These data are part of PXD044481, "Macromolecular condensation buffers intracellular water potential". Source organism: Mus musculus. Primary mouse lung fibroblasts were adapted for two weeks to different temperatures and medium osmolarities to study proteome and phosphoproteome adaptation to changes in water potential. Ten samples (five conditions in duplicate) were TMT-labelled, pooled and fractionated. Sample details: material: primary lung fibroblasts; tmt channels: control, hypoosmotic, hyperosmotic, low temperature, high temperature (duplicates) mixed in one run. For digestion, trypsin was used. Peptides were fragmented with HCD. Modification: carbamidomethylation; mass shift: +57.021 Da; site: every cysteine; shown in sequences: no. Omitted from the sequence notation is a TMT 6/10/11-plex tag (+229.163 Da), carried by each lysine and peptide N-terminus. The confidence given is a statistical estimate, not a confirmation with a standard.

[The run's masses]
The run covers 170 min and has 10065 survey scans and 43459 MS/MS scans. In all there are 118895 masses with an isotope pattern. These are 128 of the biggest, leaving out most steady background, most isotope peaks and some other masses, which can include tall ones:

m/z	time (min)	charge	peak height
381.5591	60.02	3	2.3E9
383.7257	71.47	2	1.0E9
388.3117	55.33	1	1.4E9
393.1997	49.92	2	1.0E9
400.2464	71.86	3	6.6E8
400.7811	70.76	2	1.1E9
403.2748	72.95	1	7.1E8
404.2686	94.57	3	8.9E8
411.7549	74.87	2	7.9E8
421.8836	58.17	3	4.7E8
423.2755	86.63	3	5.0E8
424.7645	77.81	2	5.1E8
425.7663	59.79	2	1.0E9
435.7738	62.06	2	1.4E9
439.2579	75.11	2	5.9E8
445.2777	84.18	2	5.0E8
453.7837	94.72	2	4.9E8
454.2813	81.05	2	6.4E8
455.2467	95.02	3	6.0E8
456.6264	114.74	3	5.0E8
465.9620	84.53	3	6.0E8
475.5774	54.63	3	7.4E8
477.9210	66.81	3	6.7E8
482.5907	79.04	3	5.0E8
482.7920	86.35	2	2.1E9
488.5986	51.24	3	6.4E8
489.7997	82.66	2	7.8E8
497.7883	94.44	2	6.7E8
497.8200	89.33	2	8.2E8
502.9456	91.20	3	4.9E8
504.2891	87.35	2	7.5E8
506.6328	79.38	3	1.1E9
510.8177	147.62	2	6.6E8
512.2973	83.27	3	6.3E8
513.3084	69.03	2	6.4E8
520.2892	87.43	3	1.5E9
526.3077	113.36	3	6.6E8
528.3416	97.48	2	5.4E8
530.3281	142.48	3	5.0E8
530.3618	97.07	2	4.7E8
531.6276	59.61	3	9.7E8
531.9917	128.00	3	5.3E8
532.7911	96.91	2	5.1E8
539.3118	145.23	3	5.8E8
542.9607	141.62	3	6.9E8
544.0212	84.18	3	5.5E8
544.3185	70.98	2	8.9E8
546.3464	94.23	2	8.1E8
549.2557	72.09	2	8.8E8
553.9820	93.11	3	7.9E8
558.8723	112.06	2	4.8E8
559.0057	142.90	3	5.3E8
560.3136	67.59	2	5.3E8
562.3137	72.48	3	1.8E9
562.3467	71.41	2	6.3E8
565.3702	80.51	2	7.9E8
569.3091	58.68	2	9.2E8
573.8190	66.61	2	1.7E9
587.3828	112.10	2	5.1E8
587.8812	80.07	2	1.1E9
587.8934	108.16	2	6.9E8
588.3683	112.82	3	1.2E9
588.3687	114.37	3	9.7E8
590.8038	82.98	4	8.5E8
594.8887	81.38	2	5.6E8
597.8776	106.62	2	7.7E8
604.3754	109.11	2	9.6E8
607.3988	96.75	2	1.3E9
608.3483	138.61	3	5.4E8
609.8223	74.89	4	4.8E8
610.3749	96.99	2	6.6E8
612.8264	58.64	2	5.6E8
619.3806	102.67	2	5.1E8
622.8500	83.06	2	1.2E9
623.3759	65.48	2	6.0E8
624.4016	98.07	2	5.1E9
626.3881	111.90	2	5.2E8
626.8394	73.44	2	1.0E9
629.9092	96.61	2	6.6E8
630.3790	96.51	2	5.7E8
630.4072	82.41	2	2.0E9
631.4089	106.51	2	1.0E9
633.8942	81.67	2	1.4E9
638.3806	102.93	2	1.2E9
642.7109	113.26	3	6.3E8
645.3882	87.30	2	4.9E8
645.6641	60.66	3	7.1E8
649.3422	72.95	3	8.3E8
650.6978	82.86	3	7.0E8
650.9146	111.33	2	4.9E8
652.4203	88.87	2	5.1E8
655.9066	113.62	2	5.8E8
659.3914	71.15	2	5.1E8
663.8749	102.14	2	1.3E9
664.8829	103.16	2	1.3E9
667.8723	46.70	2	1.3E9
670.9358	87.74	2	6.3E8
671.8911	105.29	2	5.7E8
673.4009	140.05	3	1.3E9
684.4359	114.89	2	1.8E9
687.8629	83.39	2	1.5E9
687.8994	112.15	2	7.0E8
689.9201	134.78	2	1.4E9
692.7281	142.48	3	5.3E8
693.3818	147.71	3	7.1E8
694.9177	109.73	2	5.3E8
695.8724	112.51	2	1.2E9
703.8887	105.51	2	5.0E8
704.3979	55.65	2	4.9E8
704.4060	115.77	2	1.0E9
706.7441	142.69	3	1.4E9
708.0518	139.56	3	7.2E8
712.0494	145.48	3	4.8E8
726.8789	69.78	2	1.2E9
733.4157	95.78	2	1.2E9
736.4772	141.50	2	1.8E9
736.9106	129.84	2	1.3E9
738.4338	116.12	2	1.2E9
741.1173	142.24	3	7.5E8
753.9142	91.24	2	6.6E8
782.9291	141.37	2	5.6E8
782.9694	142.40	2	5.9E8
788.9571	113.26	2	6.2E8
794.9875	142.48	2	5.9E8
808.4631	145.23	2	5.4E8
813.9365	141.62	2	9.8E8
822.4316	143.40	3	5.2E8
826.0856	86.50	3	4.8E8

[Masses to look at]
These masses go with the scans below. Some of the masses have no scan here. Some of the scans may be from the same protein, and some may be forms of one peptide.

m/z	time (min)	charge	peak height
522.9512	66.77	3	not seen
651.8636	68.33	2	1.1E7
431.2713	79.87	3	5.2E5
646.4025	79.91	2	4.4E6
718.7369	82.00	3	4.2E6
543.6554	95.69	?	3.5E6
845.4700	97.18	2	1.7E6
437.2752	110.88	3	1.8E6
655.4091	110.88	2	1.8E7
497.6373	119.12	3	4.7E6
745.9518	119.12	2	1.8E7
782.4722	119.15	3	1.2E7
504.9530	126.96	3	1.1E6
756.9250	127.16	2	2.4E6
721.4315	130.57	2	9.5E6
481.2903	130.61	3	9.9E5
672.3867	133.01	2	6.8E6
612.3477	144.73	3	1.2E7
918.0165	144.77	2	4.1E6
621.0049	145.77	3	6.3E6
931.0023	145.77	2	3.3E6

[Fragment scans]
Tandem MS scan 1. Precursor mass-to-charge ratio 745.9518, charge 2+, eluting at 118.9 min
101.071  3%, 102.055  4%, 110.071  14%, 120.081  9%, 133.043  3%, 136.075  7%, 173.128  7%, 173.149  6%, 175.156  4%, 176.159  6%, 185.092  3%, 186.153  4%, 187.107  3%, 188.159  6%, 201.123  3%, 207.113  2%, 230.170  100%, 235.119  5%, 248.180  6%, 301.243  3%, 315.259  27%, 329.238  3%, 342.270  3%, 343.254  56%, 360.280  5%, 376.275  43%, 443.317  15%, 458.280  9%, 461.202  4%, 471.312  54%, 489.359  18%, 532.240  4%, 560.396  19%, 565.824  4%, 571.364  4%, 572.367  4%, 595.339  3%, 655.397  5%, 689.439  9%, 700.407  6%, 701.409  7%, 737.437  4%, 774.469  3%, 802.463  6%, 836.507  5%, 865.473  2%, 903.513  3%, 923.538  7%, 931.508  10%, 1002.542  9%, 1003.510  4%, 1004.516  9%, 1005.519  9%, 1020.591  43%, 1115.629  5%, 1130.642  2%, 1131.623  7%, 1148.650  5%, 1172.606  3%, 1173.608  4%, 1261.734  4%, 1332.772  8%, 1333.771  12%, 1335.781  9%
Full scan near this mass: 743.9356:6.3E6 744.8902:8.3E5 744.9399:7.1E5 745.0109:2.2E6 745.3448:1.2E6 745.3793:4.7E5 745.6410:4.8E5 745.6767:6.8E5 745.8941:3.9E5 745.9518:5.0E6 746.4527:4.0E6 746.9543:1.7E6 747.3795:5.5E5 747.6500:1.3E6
Ranked matches:
  LQPSFEALK (firm, 99%)
Source protein: Microtubule-actin cross-linking factor 1, isoforms 1/2/3/4 (Macf1, Q9QXZ0)
Marked peaks:
  376.275 y1 +K
  489.359 y2 +L
  560.396 y3 +A
  689.439 y4 +E
  836.507 y5 +F
  923.538 y6 +S
  1020.591 y7 +P
  1148.650 y8 +Q
  343.254 b1 +L
  471.312 b2 +Q
  655.397 b4 +PS
  802.463 b5 +F
  931.508 b6 +E
  1002.542 b7 +A
  1115.629 b8 +L
  1130.642 y8-18
  1131.623 y8-17
  565.824 y8-18^2+
  315.259 a1
  443.317 a2
  774.469 a5
  903.513 a6
  737.437 prec-17^2+
  185.092 internal PS
  461.202 internal PSFE
  532.240 internal PSFEA
  101.071 Imm-Q
  102.055 Imm-E
  120.081 Imm-F
  230.170 tag ion

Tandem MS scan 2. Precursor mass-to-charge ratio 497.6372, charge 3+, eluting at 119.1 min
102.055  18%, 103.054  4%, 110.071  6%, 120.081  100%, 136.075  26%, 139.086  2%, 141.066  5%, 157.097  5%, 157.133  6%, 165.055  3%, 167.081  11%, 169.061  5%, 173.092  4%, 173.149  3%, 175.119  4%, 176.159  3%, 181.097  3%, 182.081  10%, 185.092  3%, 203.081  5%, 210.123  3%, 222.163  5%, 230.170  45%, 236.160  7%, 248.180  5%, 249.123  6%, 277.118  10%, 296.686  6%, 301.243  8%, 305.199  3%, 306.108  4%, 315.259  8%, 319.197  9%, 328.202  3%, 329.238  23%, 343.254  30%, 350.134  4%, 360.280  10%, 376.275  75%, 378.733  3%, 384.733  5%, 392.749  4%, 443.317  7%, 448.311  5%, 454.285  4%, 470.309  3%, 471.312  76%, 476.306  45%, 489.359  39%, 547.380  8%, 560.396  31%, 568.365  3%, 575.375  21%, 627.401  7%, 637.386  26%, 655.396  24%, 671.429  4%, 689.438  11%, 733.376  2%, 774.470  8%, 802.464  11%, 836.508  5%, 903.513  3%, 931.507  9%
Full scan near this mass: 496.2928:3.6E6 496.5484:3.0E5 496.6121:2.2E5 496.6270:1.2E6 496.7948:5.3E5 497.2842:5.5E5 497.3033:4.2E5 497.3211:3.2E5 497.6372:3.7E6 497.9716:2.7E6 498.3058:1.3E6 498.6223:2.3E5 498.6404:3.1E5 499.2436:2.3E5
Same neutral mass as scan 1, at another charge and at about the same time. The peaks in common include that scan's b4, b5, b6, y1, y2, y3, y4 and y5.
Ranked matches:
  LQPSFEALK (firm, 99%)
Source protein: Microtubule-actin cross-linking factor 1, isoforms 1/2/3/4 (Macf1, Q9QXZ0)
Marked peaks:
  376.275 y1 +K
  489.359 y2 +L
  560.396 y3 +A
  689.438 y4 +E
  836.508 y5 +F
  343.254 b1 +L
  471.312 b2 +Q
  568.365 b3 +P
  655.396 b4 +S
  802.464 b5 +F
  931.507 b6 +E
  671.429 y4-18
  454.285 b2-17
  637.386 b4-18
  315.259 a1
  443.317 a2
  627.401 a4
  774.470 a5
  903.513 a6
  157.097 internal PS-28
  167.081 internal PS-18
  185.092 internal PS
  249.123 internal FE-28
  277.118 internal FE
  102.055 Imm-E
  120.081 Imm-F
  230.170 tag ion

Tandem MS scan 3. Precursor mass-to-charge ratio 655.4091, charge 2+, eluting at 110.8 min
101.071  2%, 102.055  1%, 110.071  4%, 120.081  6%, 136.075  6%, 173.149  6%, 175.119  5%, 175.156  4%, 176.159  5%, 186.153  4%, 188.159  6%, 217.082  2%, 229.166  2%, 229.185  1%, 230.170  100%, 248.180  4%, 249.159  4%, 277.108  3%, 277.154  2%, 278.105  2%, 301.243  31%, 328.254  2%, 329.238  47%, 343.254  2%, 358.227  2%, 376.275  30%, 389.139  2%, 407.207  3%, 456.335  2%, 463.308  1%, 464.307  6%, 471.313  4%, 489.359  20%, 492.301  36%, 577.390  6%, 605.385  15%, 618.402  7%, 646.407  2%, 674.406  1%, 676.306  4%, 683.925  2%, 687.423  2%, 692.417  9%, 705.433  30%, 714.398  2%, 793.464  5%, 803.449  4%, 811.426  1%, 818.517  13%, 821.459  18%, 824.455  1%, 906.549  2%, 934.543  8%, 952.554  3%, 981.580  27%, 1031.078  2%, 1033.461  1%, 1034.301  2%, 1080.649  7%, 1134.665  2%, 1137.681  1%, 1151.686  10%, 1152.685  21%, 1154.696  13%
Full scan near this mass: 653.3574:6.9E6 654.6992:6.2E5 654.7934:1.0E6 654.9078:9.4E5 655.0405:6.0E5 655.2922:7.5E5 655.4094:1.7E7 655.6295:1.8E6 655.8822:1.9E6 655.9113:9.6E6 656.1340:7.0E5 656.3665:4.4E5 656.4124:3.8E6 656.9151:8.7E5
Ranked matches:
  VYISELK (firm, 99%)
Source protein: Microtubule-actin cross-linking factor 1, isoforms 1/2/3/4 (Macf1, Q9QXZ0)
Marked peaks:
  376.275 y1 +K
  489.359 y2 +L
  618.402 y3 +E
  705.433 y4 +S
  818.517 y5 +I
  981.580 y6 +Y
  329.238 b1 +V
  492.301 b2 +Y
  605.385 b3 +I
  692.417 b4 +S
  821.459 b5 +E
  934.543 b6 +L
  687.423 y4-18
  674.406 b4-18
  803.449 b5-18
  301.243 a1
  464.307 a2
  577.390 a3
  793.464 a5
  906.549 a6
  646.407 prec-18^2+
  217.082 internal SE
  249.159 internal YI-28
  277.154 internal YI
  102.055 Imm-E
  136.075 Imm-Y
  230.170 tag ion

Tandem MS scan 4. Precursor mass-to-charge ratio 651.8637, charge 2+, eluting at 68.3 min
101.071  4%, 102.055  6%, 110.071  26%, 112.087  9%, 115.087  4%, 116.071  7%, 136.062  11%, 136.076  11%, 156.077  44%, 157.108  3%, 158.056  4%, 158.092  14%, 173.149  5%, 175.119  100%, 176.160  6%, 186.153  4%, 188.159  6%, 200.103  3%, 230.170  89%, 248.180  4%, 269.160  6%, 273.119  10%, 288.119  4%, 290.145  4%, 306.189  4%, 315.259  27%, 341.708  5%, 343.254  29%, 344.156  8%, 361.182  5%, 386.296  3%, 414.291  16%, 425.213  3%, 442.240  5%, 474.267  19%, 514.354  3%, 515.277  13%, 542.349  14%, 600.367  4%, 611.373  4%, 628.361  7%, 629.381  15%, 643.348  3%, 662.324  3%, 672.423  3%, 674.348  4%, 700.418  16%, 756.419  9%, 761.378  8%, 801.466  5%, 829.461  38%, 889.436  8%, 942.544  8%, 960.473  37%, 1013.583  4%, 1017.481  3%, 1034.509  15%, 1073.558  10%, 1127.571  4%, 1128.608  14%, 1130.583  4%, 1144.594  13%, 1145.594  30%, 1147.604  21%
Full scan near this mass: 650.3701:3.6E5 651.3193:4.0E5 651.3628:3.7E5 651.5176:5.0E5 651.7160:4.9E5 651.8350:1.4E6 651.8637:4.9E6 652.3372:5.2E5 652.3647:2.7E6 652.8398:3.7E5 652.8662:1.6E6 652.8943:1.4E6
Ranked matches:
  IAQSAELADR (firm, 99%)
Source protein: Microtubule-actin cross-linking factor 1, isoforms 1/2/3/4 (Macf1, Q9QXZ0)
Marked peaks:
  175.119 y1 +R
  290.145 y2 +D
  361.182 y3 +A
  474.267 y4 +L
  674.348 y6 +AE
  761.378 y7 +S
  889.436 y8 +Q
  960.473 y9 +A
  343.254 b1 +I
  414.291 b2 +A
  542.349 b3 +Q
  629.381 b4 +S
  700.418 b5 +A
  829.461 b6 +E
  942.544 b7 +L
  1013.583 b8 +A
  1128.608 b9 +D
  157.108 y1-18
  158.092 y1-17
  273.119 y2-17
  344.156 y3-17
  611.373 b4-18
  315.259 a1
  386.296 a2
  514.354 a3
  672.423 a5
  801.466 a6
  643.348 prec-17^2+
  200.103 internal AQ
  288.119 internal SAE
  101.071 Imm-Q
  102.055 Imm-E
  112.087 Imm-R-17
  230.170 tag ion

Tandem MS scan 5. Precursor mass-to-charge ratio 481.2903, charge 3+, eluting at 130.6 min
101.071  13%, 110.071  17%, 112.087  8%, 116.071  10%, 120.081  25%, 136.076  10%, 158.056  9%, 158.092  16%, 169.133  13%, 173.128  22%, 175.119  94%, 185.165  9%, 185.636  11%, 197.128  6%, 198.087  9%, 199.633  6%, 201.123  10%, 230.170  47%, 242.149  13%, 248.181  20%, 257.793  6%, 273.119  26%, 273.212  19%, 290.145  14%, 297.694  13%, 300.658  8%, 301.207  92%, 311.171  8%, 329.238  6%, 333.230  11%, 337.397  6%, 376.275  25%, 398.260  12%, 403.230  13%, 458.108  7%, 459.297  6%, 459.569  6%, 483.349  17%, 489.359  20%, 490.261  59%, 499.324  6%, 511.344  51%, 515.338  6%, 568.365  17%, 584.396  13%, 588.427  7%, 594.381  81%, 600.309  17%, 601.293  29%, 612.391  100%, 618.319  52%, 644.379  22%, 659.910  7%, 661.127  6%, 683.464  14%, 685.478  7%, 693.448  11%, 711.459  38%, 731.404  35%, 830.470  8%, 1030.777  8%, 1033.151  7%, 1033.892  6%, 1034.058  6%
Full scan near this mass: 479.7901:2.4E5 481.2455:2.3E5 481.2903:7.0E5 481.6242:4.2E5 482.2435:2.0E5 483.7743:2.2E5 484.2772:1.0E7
Ranked matches:
  APLTVLQSIDR (firm, 99%)
Source protein: Microtubule-actin cross-linking factor 1, isoforms 1/2/3/4 (Macf1, Q9QXZ0)
Marked peaks:
  175.119 y1 +R
  290.145 y2 +D
  403.230 y3 +I
  490.261 y4 +S
  618.319 y5 +Q
  731.404 y6 +L
  830.470 y7 +V
  301.207 b1 +A
  398.260 b2 +P
  511.344 b3 +L
  612.391 b4 +T
  711.459 b5 +V
  158.092 y1-17
  273.119 y2-17
  600.309 y5-18
  601.293 y5-17
  300.658 y5-18^2+
  594.381 b4-18
  693.448 b5-18
  273.212 a1
  483.349 a3
  584.396 a4
  683.464 a5
  173.128 internal TV-28
  201.123 internal TV
  242.149 internal LQ
  101.071 Imm-Q
  112.087 Imm-R-17
  230.170 tag ion

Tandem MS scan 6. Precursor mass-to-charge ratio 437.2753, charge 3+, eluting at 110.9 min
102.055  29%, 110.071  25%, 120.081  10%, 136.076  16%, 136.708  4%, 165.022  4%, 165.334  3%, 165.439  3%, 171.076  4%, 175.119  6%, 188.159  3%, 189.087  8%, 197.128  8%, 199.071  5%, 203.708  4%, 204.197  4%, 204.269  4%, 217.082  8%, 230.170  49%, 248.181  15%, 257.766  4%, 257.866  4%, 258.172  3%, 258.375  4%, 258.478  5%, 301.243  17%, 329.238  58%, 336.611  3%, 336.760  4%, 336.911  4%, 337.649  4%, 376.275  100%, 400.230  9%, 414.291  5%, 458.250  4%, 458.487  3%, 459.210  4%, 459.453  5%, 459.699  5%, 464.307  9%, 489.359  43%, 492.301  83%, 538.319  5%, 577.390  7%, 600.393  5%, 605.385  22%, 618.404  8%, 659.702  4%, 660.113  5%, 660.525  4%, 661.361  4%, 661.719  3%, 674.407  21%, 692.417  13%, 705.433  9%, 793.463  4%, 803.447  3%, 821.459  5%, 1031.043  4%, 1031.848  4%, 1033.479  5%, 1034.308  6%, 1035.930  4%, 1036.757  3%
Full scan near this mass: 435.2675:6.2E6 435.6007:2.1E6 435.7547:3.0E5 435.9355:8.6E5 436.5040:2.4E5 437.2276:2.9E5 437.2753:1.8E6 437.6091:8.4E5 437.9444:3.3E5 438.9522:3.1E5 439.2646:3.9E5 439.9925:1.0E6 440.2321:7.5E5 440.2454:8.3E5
Same neutral mass as scan 3, at another charge and at about the same time. Recurring here: scan 3's b2, b3, b4, b5, y1, y2, y3 and y4.
Ranked matches:
  VYISELK (firm, 99%)
Source protein: Microtubule-actin cross-linking factor 1, isoforms 1/2/3/4 (Macf1, Q9QXZ0)
Marked peaks:
  376.275 y1 +K
  489.359 y2 +L
  618.404 y3 +E
  705.433 y4 +S
  329.238 b1 +V
  492.301 b2 +Y
  605.385 b3 +I
  692.417 b4 +S
  821.459 b5 +E
  600.393 y3-18
  674.407 b4-18
  803.447 b5-18
  301.243 a1
  464.307 a2
  577.390 a3
  793.463 a5
  189.087 internal SE-28
  199.071 internal SE-18
  217.082 internal SE
  102.055 Imm-E
  136.076 Imm-Y
  230.170 tag ion

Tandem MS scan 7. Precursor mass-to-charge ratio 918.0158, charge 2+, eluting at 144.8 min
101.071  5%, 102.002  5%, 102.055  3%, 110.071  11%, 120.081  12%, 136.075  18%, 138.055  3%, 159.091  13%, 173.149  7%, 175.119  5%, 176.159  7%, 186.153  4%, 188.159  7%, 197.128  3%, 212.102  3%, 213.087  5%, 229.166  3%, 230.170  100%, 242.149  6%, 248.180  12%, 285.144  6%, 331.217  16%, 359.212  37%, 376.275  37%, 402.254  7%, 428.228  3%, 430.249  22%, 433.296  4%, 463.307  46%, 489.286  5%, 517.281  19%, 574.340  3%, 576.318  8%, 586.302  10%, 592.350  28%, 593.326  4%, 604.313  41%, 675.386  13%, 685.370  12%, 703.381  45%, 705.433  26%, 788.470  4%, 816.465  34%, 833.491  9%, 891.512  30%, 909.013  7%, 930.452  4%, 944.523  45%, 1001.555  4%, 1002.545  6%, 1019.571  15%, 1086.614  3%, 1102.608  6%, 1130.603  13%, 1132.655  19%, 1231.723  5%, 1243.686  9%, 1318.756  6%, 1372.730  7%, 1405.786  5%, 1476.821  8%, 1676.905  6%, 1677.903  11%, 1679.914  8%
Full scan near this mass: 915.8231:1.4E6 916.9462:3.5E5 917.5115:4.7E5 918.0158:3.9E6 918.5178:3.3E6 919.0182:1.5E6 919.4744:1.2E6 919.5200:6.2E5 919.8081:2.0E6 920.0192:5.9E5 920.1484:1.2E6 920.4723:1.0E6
Ranked matches:
  EASSVLQWLESK (firm, 99%)
Source protein: Microtubule-actin cross-linking factor 1, isoforms 1/2/3/4 (Macf1, Q9QXZ0)
Marked peaks:
  376.275 y1 +K
  463.307 y2 +S
  592.350 y3 +E
  705.433 y4 +L
  891.512 y5 +W
  1019.571 y6 +Q
  1132.655 y7 +L
  1231.723 y8 +V
  1318.756 y9 +S
  1405.786 y10 +S
  1476.821 y11 +A
  359.212 b1 +E
  430.249 b2 +A
  517.281 b3 +S
  604.313 b4 +S
  703.381 b5 +V
  816.465 b6 +L
  944.523 b7 +Q
  1130.603 b8 +W
  1243.686 b9 +L
  1372.730 b10 +E
  574.340 y3-18
  1001.555 y6-18
  1002.545 y6-17
  586.302 b4-18
  685.370 b5-18
  331.217 a1
  402.254 a2
  489.286 a3
  576.318 a4
  675.386 a5
  788.470 a6
  1102.608 a8
  909.013 prec-18^2+
  242.149 internal LQ
  428.228 internal LQW
  101.071 Imm-Q
  102.055 Imm-E
  159.091 Imm-W
  230.170 tag ion

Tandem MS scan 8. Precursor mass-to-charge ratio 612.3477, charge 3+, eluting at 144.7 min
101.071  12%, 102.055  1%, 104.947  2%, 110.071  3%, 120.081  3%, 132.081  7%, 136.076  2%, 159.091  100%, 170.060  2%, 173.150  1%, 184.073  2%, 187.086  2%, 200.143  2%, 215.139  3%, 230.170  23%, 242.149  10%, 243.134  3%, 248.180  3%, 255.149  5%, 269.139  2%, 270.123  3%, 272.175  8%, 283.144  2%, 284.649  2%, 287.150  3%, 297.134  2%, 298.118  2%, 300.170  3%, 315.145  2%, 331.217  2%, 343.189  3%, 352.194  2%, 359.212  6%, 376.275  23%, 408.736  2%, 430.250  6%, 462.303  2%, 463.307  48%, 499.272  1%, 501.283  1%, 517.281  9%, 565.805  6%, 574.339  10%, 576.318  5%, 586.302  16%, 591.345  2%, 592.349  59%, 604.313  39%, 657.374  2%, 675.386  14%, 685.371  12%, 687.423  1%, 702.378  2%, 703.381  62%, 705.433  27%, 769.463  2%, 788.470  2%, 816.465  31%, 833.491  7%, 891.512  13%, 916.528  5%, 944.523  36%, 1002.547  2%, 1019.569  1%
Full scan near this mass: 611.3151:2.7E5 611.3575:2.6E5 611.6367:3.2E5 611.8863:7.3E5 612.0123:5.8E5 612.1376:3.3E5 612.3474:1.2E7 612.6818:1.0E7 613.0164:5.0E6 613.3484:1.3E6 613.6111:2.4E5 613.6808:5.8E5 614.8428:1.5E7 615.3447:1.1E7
The same neutral mass as scan 7, in a different charge state and at about the same time. Recurring here: that scan's b6, b7, y1, y2, y3, y4, y5 and y6.
Ranked matches:
  EASSVLQWLESK (firm, 99%)
Source protein: Microtubule-actin cross-linking factor 1, isoforms 1/2/3/4 (Macf1, Q9QXZ0)
Marked peaks:
  376.275 y1 +K
  463.307 y2 +S
  592.349 y3 +E
  705.433 y4 +L
  891.512 y5 +W
  1019.569 y6 +Q
  359.212 b1 +E
  430.250 b2 +A
  517.281 b3 +S
  604.313 b4 +S
  703.381 b5 +V
  816.465 b6 +L
  944.523 b7 +Q
  574.339 y3-18
  687.423 y4-18
  1002.547 y6-17
  501.283 y6-18^2+
  499.272 b3-18
  586.302 b4-18
  685.371 b5-18
  331.217 a1
  576.318 a4
  675.386 a5
  788.470 a6
  916.528 a7
  215.139 internal LE-28
  242.149 internal LQ
  243.134 internal LE
  272.175 internal WL-28
  287.150 internal QW-28
  300.170 internal WL
  315.145 internal QW
  101.071 Imm-Q
  102.055 Imm-E
  159.091 Imm-W
  230.170 tag ion

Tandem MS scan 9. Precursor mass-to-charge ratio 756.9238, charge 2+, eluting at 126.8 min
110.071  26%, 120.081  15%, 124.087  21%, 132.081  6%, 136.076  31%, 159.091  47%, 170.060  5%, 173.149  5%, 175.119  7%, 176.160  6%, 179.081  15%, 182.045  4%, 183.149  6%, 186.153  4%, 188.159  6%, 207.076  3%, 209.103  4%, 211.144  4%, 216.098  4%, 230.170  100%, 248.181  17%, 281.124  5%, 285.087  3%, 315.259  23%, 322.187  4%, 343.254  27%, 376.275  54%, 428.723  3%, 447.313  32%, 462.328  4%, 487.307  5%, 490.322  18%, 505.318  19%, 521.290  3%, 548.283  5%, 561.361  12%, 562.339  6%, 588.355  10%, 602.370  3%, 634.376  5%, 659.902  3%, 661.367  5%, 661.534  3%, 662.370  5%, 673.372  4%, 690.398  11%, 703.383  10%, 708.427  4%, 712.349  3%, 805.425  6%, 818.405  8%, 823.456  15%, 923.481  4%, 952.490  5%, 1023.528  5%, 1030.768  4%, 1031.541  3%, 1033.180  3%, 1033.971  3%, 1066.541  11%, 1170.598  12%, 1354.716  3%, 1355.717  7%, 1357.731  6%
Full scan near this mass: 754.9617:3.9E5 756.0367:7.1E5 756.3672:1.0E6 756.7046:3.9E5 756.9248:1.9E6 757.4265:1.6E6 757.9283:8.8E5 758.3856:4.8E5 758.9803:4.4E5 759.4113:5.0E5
Ranked matches:
  IFAFDQDAK (firm, 99%)
Source protein: 28S rRNA (cytosine-C(5))-methyltransferase (Nsun5, Q8K4F6)
Marked peaks:
  376.275 y1 +K
  447.313 y2 +A
  562.339 y3 +D
  690.398 y4 +Q
  805.425 y5 +D
  952.490 y6 +F
  1023.528 y7 +A
  1170.598 y8 +F
  343.254 b1 +I
  490.322 b2 +F
  561.361 b3 +A
  708.427 b4 +F
  823.456 b5 +D
  1066.541 b7 +QD
  673.372 y4-17
  315.259 a1
  462.328 a2
  120.081 Imm-F
  230.170 tag ion

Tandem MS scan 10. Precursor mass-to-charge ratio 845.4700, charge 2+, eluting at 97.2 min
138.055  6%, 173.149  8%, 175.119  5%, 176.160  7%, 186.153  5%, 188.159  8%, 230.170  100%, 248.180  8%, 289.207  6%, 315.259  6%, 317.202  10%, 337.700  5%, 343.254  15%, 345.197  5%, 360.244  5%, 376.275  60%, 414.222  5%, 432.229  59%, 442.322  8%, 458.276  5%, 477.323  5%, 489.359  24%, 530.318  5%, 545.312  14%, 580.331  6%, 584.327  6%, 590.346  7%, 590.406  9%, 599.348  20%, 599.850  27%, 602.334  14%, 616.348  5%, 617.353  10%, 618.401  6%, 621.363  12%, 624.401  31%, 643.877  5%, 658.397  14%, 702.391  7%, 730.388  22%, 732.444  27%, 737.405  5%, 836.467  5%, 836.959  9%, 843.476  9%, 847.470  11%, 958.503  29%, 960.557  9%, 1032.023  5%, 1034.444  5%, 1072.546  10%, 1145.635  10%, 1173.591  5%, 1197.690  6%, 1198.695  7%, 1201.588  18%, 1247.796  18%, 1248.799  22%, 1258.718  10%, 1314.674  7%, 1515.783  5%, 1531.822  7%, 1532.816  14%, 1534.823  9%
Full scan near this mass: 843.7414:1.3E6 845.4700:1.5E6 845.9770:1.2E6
Ranked matches:
  SDLGQLDNEIK (firm, 99%)
Source protein: Microtubule-actin cross-linking factor 1, isoforms 1/2/3/4 (Macf1, Q9QXZ0)
Marked peaks:
  376.275 y1 +K
  489.359 y2 +I
  618.401 y3 +E
  732.444 y4 +N
  847.470 y5 +D
  960.557 y6 +L
  1145.635 y8 +GQ
  1258.718 y9 +L
  317.202 b1 +S
  432.229 b2 +D
  545.312 b3 +L
  602.334 b4 +G
  730.388 b5 +Q
  843.476 b6 +L
  958.503 b7 +D
  1072.546 b8 +N
  1201.588 b9 +E
  1314.674 b10 +I
  414.222 b2-18
  584.327 b4-18
  289.207 a1
  1173.591 a9
  836.467 prec-18^2+
  836.959 prec-17^2+
  230.170 tag ion

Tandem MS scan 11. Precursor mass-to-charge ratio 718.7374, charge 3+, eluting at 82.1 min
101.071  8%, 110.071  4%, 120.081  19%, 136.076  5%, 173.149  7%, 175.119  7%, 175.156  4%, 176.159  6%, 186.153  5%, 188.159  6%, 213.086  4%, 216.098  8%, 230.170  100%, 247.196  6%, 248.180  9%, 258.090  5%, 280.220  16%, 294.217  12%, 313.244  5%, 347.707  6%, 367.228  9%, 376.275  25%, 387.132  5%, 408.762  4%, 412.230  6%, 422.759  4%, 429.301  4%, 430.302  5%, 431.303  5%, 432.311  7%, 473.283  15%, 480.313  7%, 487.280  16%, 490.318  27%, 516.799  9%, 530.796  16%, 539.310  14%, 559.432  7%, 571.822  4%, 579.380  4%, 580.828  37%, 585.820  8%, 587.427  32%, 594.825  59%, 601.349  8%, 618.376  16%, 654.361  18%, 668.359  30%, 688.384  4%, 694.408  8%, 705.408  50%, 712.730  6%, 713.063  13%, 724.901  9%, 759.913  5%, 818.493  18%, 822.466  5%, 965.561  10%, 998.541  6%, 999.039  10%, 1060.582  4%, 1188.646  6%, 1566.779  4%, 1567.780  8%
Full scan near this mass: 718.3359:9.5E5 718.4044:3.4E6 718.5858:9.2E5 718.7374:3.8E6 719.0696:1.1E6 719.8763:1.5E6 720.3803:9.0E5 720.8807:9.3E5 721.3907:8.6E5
Ranked matches:
  KPCESQFLSQNK with an M+1 precursor (firm, 99%)
Source protein: Microtubule-actin cross-linking factor 1, isoforms 1/2/3/4 (Macf1, Q9QXZ0)
Marked peaks:
  376.275 y1 +K
  490.318 y2 +N
  618.376 y3 +Q
  705.408 y4 +S
  818.493 y5 +L
  965.561 y6 +F
  1566.779 y11
  587.427 b1 +K
  294.217 b1^2+
  422.759 b3^2+ +PC
  487.280 b4^2+ +E
  1060.582 b5 +S
  530.796 b5^2+
  1188.646 b6 +Q
  594.825 b6^2+
  668.359 b7^2+ +F
  724.901 b8^2+ +L
  601.349 y3-17
  688.384 y4-17
  585.820 b6-18^2+
  559.432 a1
  712.730 prec-17^3+
  216.098 internal SQ
  258.090 internal PC
  387.132 internal PCE
  101.071 Imm-Q
  120.081 Imm-F
  230.170 tag ion
  713.063 prec-17^3+ isotope
  1567.780 y11 isotope

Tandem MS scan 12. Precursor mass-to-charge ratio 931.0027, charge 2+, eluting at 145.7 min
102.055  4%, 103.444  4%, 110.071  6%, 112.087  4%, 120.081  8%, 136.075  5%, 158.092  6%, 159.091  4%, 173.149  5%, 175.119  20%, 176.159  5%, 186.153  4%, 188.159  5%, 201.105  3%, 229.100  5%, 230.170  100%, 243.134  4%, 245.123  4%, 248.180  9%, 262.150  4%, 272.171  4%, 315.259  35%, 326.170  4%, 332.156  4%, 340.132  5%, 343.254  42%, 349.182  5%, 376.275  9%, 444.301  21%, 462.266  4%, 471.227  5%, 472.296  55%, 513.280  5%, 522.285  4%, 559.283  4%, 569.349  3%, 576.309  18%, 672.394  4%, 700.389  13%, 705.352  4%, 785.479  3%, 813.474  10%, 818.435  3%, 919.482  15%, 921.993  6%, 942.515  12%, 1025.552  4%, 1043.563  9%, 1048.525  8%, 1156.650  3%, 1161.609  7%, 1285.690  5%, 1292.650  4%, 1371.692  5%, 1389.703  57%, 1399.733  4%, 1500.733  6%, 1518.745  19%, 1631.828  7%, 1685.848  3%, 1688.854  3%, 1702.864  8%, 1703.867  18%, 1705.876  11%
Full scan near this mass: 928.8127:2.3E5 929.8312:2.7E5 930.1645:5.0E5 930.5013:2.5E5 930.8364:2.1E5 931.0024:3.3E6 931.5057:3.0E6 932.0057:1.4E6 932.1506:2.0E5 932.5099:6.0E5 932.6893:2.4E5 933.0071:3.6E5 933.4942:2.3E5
Ranked matches:
  IEPMLETLENLSSR (firm, 99%)
Source protein: Microtubule-actin cross-linking factor 1, isoforms 1/2/3/4 (Macf1, Q9QXZ0)
Marked peaks:
  175.119 y1 +R
  262.150 y2 +S
  349.182 y3 +S
  462.266 y4 +L
  576.309 y5 +N
  705.352 y6 +E
  818.435 y7 +L
  919.482 y8 +T
  1048.525 y9 +E
  1161.609 y10 +L
  1292.650 y11 +M
  1389.703 y12 +P
  1518.745 y13 +E
  343.254 b1 +I
  472.296 b2 +E
  569.349 b3 +P
  700.389 b4 +M
  813.474 b5 +L
  942.515 b6 +E
  1043.563 b7 +T
  1156.650 b8 +L
  1285.690 b9 +E
  1399.733 b10 +N
  158.092 y1-17
  245.123 y2-17
  332.156 y3-17
  559.283 y5-17
  1371.692 y12-18
  1500.733 y13-18
  1025.552 b7-18
  315.259 a1
  444.301 a2
  672.394 a4
  785.479 a5
  921.993 prec-18^2+
  201.105 internal PM-28
  229.100 internal PM
  243.134 internal LE
  471.227 internal EPML
  102.055 Imm-E
  112.087 Imm-R-17
  230.170 tag ion

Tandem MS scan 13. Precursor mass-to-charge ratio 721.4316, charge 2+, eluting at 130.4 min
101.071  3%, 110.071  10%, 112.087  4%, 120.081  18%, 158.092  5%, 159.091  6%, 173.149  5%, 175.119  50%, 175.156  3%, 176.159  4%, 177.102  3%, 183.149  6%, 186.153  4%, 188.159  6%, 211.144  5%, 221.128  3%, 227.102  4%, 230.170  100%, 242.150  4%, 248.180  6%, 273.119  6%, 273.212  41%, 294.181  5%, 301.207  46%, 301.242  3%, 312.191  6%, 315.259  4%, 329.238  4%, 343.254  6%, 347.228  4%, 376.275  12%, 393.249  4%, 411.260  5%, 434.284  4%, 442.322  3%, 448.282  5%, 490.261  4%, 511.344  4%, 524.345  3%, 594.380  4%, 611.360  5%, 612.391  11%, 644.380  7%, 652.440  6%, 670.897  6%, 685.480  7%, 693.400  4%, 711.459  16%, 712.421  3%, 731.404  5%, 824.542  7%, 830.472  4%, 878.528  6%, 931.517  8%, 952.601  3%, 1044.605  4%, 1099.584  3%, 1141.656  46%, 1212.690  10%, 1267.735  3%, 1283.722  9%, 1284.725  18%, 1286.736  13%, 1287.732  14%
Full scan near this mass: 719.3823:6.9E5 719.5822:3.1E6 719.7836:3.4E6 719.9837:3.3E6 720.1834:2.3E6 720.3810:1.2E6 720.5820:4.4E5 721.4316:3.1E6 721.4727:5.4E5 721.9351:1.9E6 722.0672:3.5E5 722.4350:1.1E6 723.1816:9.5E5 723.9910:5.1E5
The same neutral mass as scan 5, at another charge and at about the same time. The peaks in common include that scan's b1, b3, b4, b5, y1, y4, y6 and y7.
Ranked matches:
  APLTVLQSIDR (firm, 99%)
Source protein: Microtubule-actin cross-linking factor 1, isoforms 1/2/3/4 (Macf1, Q9QXZ0)
Marked peaks:
  175.119 y1 +R
  490.261 y4 +SID
  731.404 y6 +LQ
  830.472 y7 +V
  931.517 y8 +T
  1044.605 y9 +L
  1141.656 y10 +P
  301.207 b1 +A
  511.344 b3 +PL
  612.391 b4 +T
  711.459 b5 +V
  824.542 b6 +L
  952.601 b7 +Q
  1267.735 b10 +SID
  158.092 y1-17
  273.119 y2-17
  594.380 b4-18
  273.212 a1
  712.421 prec-18^2+
  183.149 internal PL-28
  211.144 internal PL
  242.150 internal LQ
  294.181 internal PLT-18
  312.191 internal PLT
  411.260 internal PLTV
  524.345 internal PLTVL
  101.071 Imm-Q
  112.087 Imm-R-17
  230.170 tag ion

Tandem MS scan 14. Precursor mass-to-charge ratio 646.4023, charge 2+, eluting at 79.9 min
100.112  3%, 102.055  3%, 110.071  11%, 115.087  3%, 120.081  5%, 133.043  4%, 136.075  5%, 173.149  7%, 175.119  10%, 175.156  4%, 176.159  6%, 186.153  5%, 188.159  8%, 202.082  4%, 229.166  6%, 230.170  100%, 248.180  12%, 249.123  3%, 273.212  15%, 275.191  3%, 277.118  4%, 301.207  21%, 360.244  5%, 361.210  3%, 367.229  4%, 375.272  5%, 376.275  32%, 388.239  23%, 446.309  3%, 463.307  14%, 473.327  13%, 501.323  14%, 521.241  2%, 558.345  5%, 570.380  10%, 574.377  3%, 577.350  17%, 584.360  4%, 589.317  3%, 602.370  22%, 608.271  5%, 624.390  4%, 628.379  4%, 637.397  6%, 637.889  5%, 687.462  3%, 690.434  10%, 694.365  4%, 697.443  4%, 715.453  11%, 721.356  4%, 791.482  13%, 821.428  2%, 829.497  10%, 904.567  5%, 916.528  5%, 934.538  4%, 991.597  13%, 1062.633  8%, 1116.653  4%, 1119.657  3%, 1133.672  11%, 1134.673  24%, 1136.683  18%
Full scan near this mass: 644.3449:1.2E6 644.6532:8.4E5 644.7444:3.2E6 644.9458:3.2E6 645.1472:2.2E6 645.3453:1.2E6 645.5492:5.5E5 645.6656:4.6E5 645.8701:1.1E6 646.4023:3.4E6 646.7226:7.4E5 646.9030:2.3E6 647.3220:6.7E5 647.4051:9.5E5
Ranked matches:
  ASLTLNSK (firm, 99%)
Source protein: Microtubule-actin cross-linking factor 1, isoforms 1/2/3/4 (Macf1, Q9QXZ0)
Marked peaks:
  376.275 y1 +K
  463.307 y2 +S
  577.350 y3 +N
  690.434 y4 +L
  791.482 y5 +T
  904.567 y6 +L
  991.597 y7 +S
  301.207 b1 +A
  388.239 b2 +S
  501.323 b3 +L
  602.370 b4 +T
  715.453 b5 +L
  829.497 b6 +N
  916.528 b7 +S
  584.360 b4-18
  697.443 b5-18
  273.212 a1
  360.244 a2
  473.327 a3
  574.377 a4
  687.462 a5
  637.397 prec-18^2+
  637.889 prec-17^2+
  202.082 internal NS
  230.170 tag ion

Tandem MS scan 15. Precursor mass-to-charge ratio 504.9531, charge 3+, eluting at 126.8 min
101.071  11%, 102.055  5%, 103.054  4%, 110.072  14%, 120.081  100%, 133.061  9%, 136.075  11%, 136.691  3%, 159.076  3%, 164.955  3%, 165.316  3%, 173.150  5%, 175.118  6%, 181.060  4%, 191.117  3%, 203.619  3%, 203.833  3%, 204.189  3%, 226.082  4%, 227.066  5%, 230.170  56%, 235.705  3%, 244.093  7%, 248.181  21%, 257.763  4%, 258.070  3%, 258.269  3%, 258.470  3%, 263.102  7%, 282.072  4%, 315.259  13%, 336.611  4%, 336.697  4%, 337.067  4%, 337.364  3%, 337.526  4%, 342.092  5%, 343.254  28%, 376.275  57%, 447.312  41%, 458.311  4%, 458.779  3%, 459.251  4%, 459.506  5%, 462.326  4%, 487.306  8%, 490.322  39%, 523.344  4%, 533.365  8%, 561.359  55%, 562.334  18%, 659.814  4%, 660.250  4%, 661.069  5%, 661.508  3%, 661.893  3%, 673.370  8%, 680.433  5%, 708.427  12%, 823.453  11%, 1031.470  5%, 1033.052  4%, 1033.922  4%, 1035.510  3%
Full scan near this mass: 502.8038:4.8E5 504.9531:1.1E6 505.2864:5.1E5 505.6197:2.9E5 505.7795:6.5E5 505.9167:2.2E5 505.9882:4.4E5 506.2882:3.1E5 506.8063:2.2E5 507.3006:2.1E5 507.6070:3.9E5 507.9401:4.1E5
The same neutral mass as scan 9, in a different charge state and at about the same time. Recurring here: that scan's b1, b2, b3, b4, b5, y1, y2 and y3.
Ranked matches:
  IFAFDQDAK (firm, 99%)
Source protein: 28S rRNA (cytosine-C(5))-methyltransferase (Nsun5, Q8K4F6)
Marked peaks:
  376.275 y1 +K
  447.312 y2 +A
  562.334 y3 +D
  343.254 b1 +I
  490.322 b2 +F
  561.359 b3 +A
  708.427 b4 +F
  823.453 b5 +D
  673.370 y4-17
  336.697 y4-18^2+
  315.259 a1
  462.326 a2
  533.365 a3
  680.433 a4
  244.093 internal DQ
  263.102 internal FD
  101.071 Imm-Q
  120.081 Imm-F
  230.170 tag ion

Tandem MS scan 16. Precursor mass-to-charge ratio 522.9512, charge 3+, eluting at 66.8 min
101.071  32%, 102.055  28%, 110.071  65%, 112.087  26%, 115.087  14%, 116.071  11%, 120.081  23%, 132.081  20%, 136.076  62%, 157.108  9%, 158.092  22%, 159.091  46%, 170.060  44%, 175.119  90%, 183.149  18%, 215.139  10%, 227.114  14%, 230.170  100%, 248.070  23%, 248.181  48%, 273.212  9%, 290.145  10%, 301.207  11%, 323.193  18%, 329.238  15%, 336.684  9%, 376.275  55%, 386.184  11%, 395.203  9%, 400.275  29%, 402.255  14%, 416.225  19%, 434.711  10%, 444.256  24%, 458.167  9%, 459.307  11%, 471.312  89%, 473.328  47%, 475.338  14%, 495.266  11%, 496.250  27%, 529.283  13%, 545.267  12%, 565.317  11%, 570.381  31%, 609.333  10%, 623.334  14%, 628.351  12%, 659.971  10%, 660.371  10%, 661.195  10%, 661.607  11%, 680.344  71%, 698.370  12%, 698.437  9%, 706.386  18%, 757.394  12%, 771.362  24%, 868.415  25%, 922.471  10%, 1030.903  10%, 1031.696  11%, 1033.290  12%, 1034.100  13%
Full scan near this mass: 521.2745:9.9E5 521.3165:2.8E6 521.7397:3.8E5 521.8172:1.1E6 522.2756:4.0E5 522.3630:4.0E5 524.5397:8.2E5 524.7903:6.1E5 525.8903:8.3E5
Ranked matches:
  ATYDIEVNTRR (firm, 99%)
Source protein: Flotillin-1 (Flot1, O08917)
Marked peaks:
  175.119 y1 +R
  323.193 y5^2+
  444.256 y7^2+ +IE
  301.207 b1 +A
  402.255 b2 +T
  565.317 b3 +Y
  680.344 b4 +D
  922.471 b6 +IE
  157.108 y1-18
  158.092 y1-17
  529.283 y4-17
  628.351 y5-17
  757.394 y6-17
  273.212 a1
  102.055 Imm-E
  112.087 Imm-R-17
  136.076 Imm-Y
  230.170 tag ion

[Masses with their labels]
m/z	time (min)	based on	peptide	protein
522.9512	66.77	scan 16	ATYDIEVNTRR	Flot1
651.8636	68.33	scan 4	IAQSAELADR	Macf1
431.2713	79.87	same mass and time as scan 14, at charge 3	ASLTLNSK	Macf1
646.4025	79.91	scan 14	ASLTLNSK	Macf1
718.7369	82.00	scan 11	KPCESQFLSQNK with an M+1 precursor	Macf1
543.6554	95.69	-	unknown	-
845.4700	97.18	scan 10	SDLGQLDNEIK	Macf1
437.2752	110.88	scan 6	VYISELK	Macf1
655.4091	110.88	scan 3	VYISELK	Macf1
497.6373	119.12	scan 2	LQPSFEALK	Macf1
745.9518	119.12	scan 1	LQPSFEALK	Macf1
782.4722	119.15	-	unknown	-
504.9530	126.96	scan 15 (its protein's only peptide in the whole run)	IFAFDQDAK	Nsun5 (rests on one peptide)
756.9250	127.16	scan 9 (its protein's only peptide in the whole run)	IFAFDQDAK	Nsun5 (rests on one peptide)
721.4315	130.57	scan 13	APLTVLQSIDR	Macf1
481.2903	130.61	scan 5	APLTVLQSIDR	Macf1
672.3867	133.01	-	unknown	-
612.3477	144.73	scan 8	EASSVLQWLESK	Macf1
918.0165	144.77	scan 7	EASSVLQWLESK	Macf1
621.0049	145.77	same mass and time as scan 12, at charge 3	IEPMLETLENLSSR	Macf1
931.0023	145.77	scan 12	IEPMLETLENLSSR	Macf1

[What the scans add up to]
- Scans 1, 2, 3, 4, 5, 6, 7, 8, 10, 11, 12, 13 and 14: 9 peptides of Microtubule-actin cross-linking factor 1, isoforms 1/2/3/4 (Macf1, Q9QXZ0). These scans cover residues 1048-1054, 2043-2054, 2466-2476, 3466-3473, 4435-4446, 4695-4705, 5370-5379, 5856-5869 and 5900-5908 of its 7354 residues.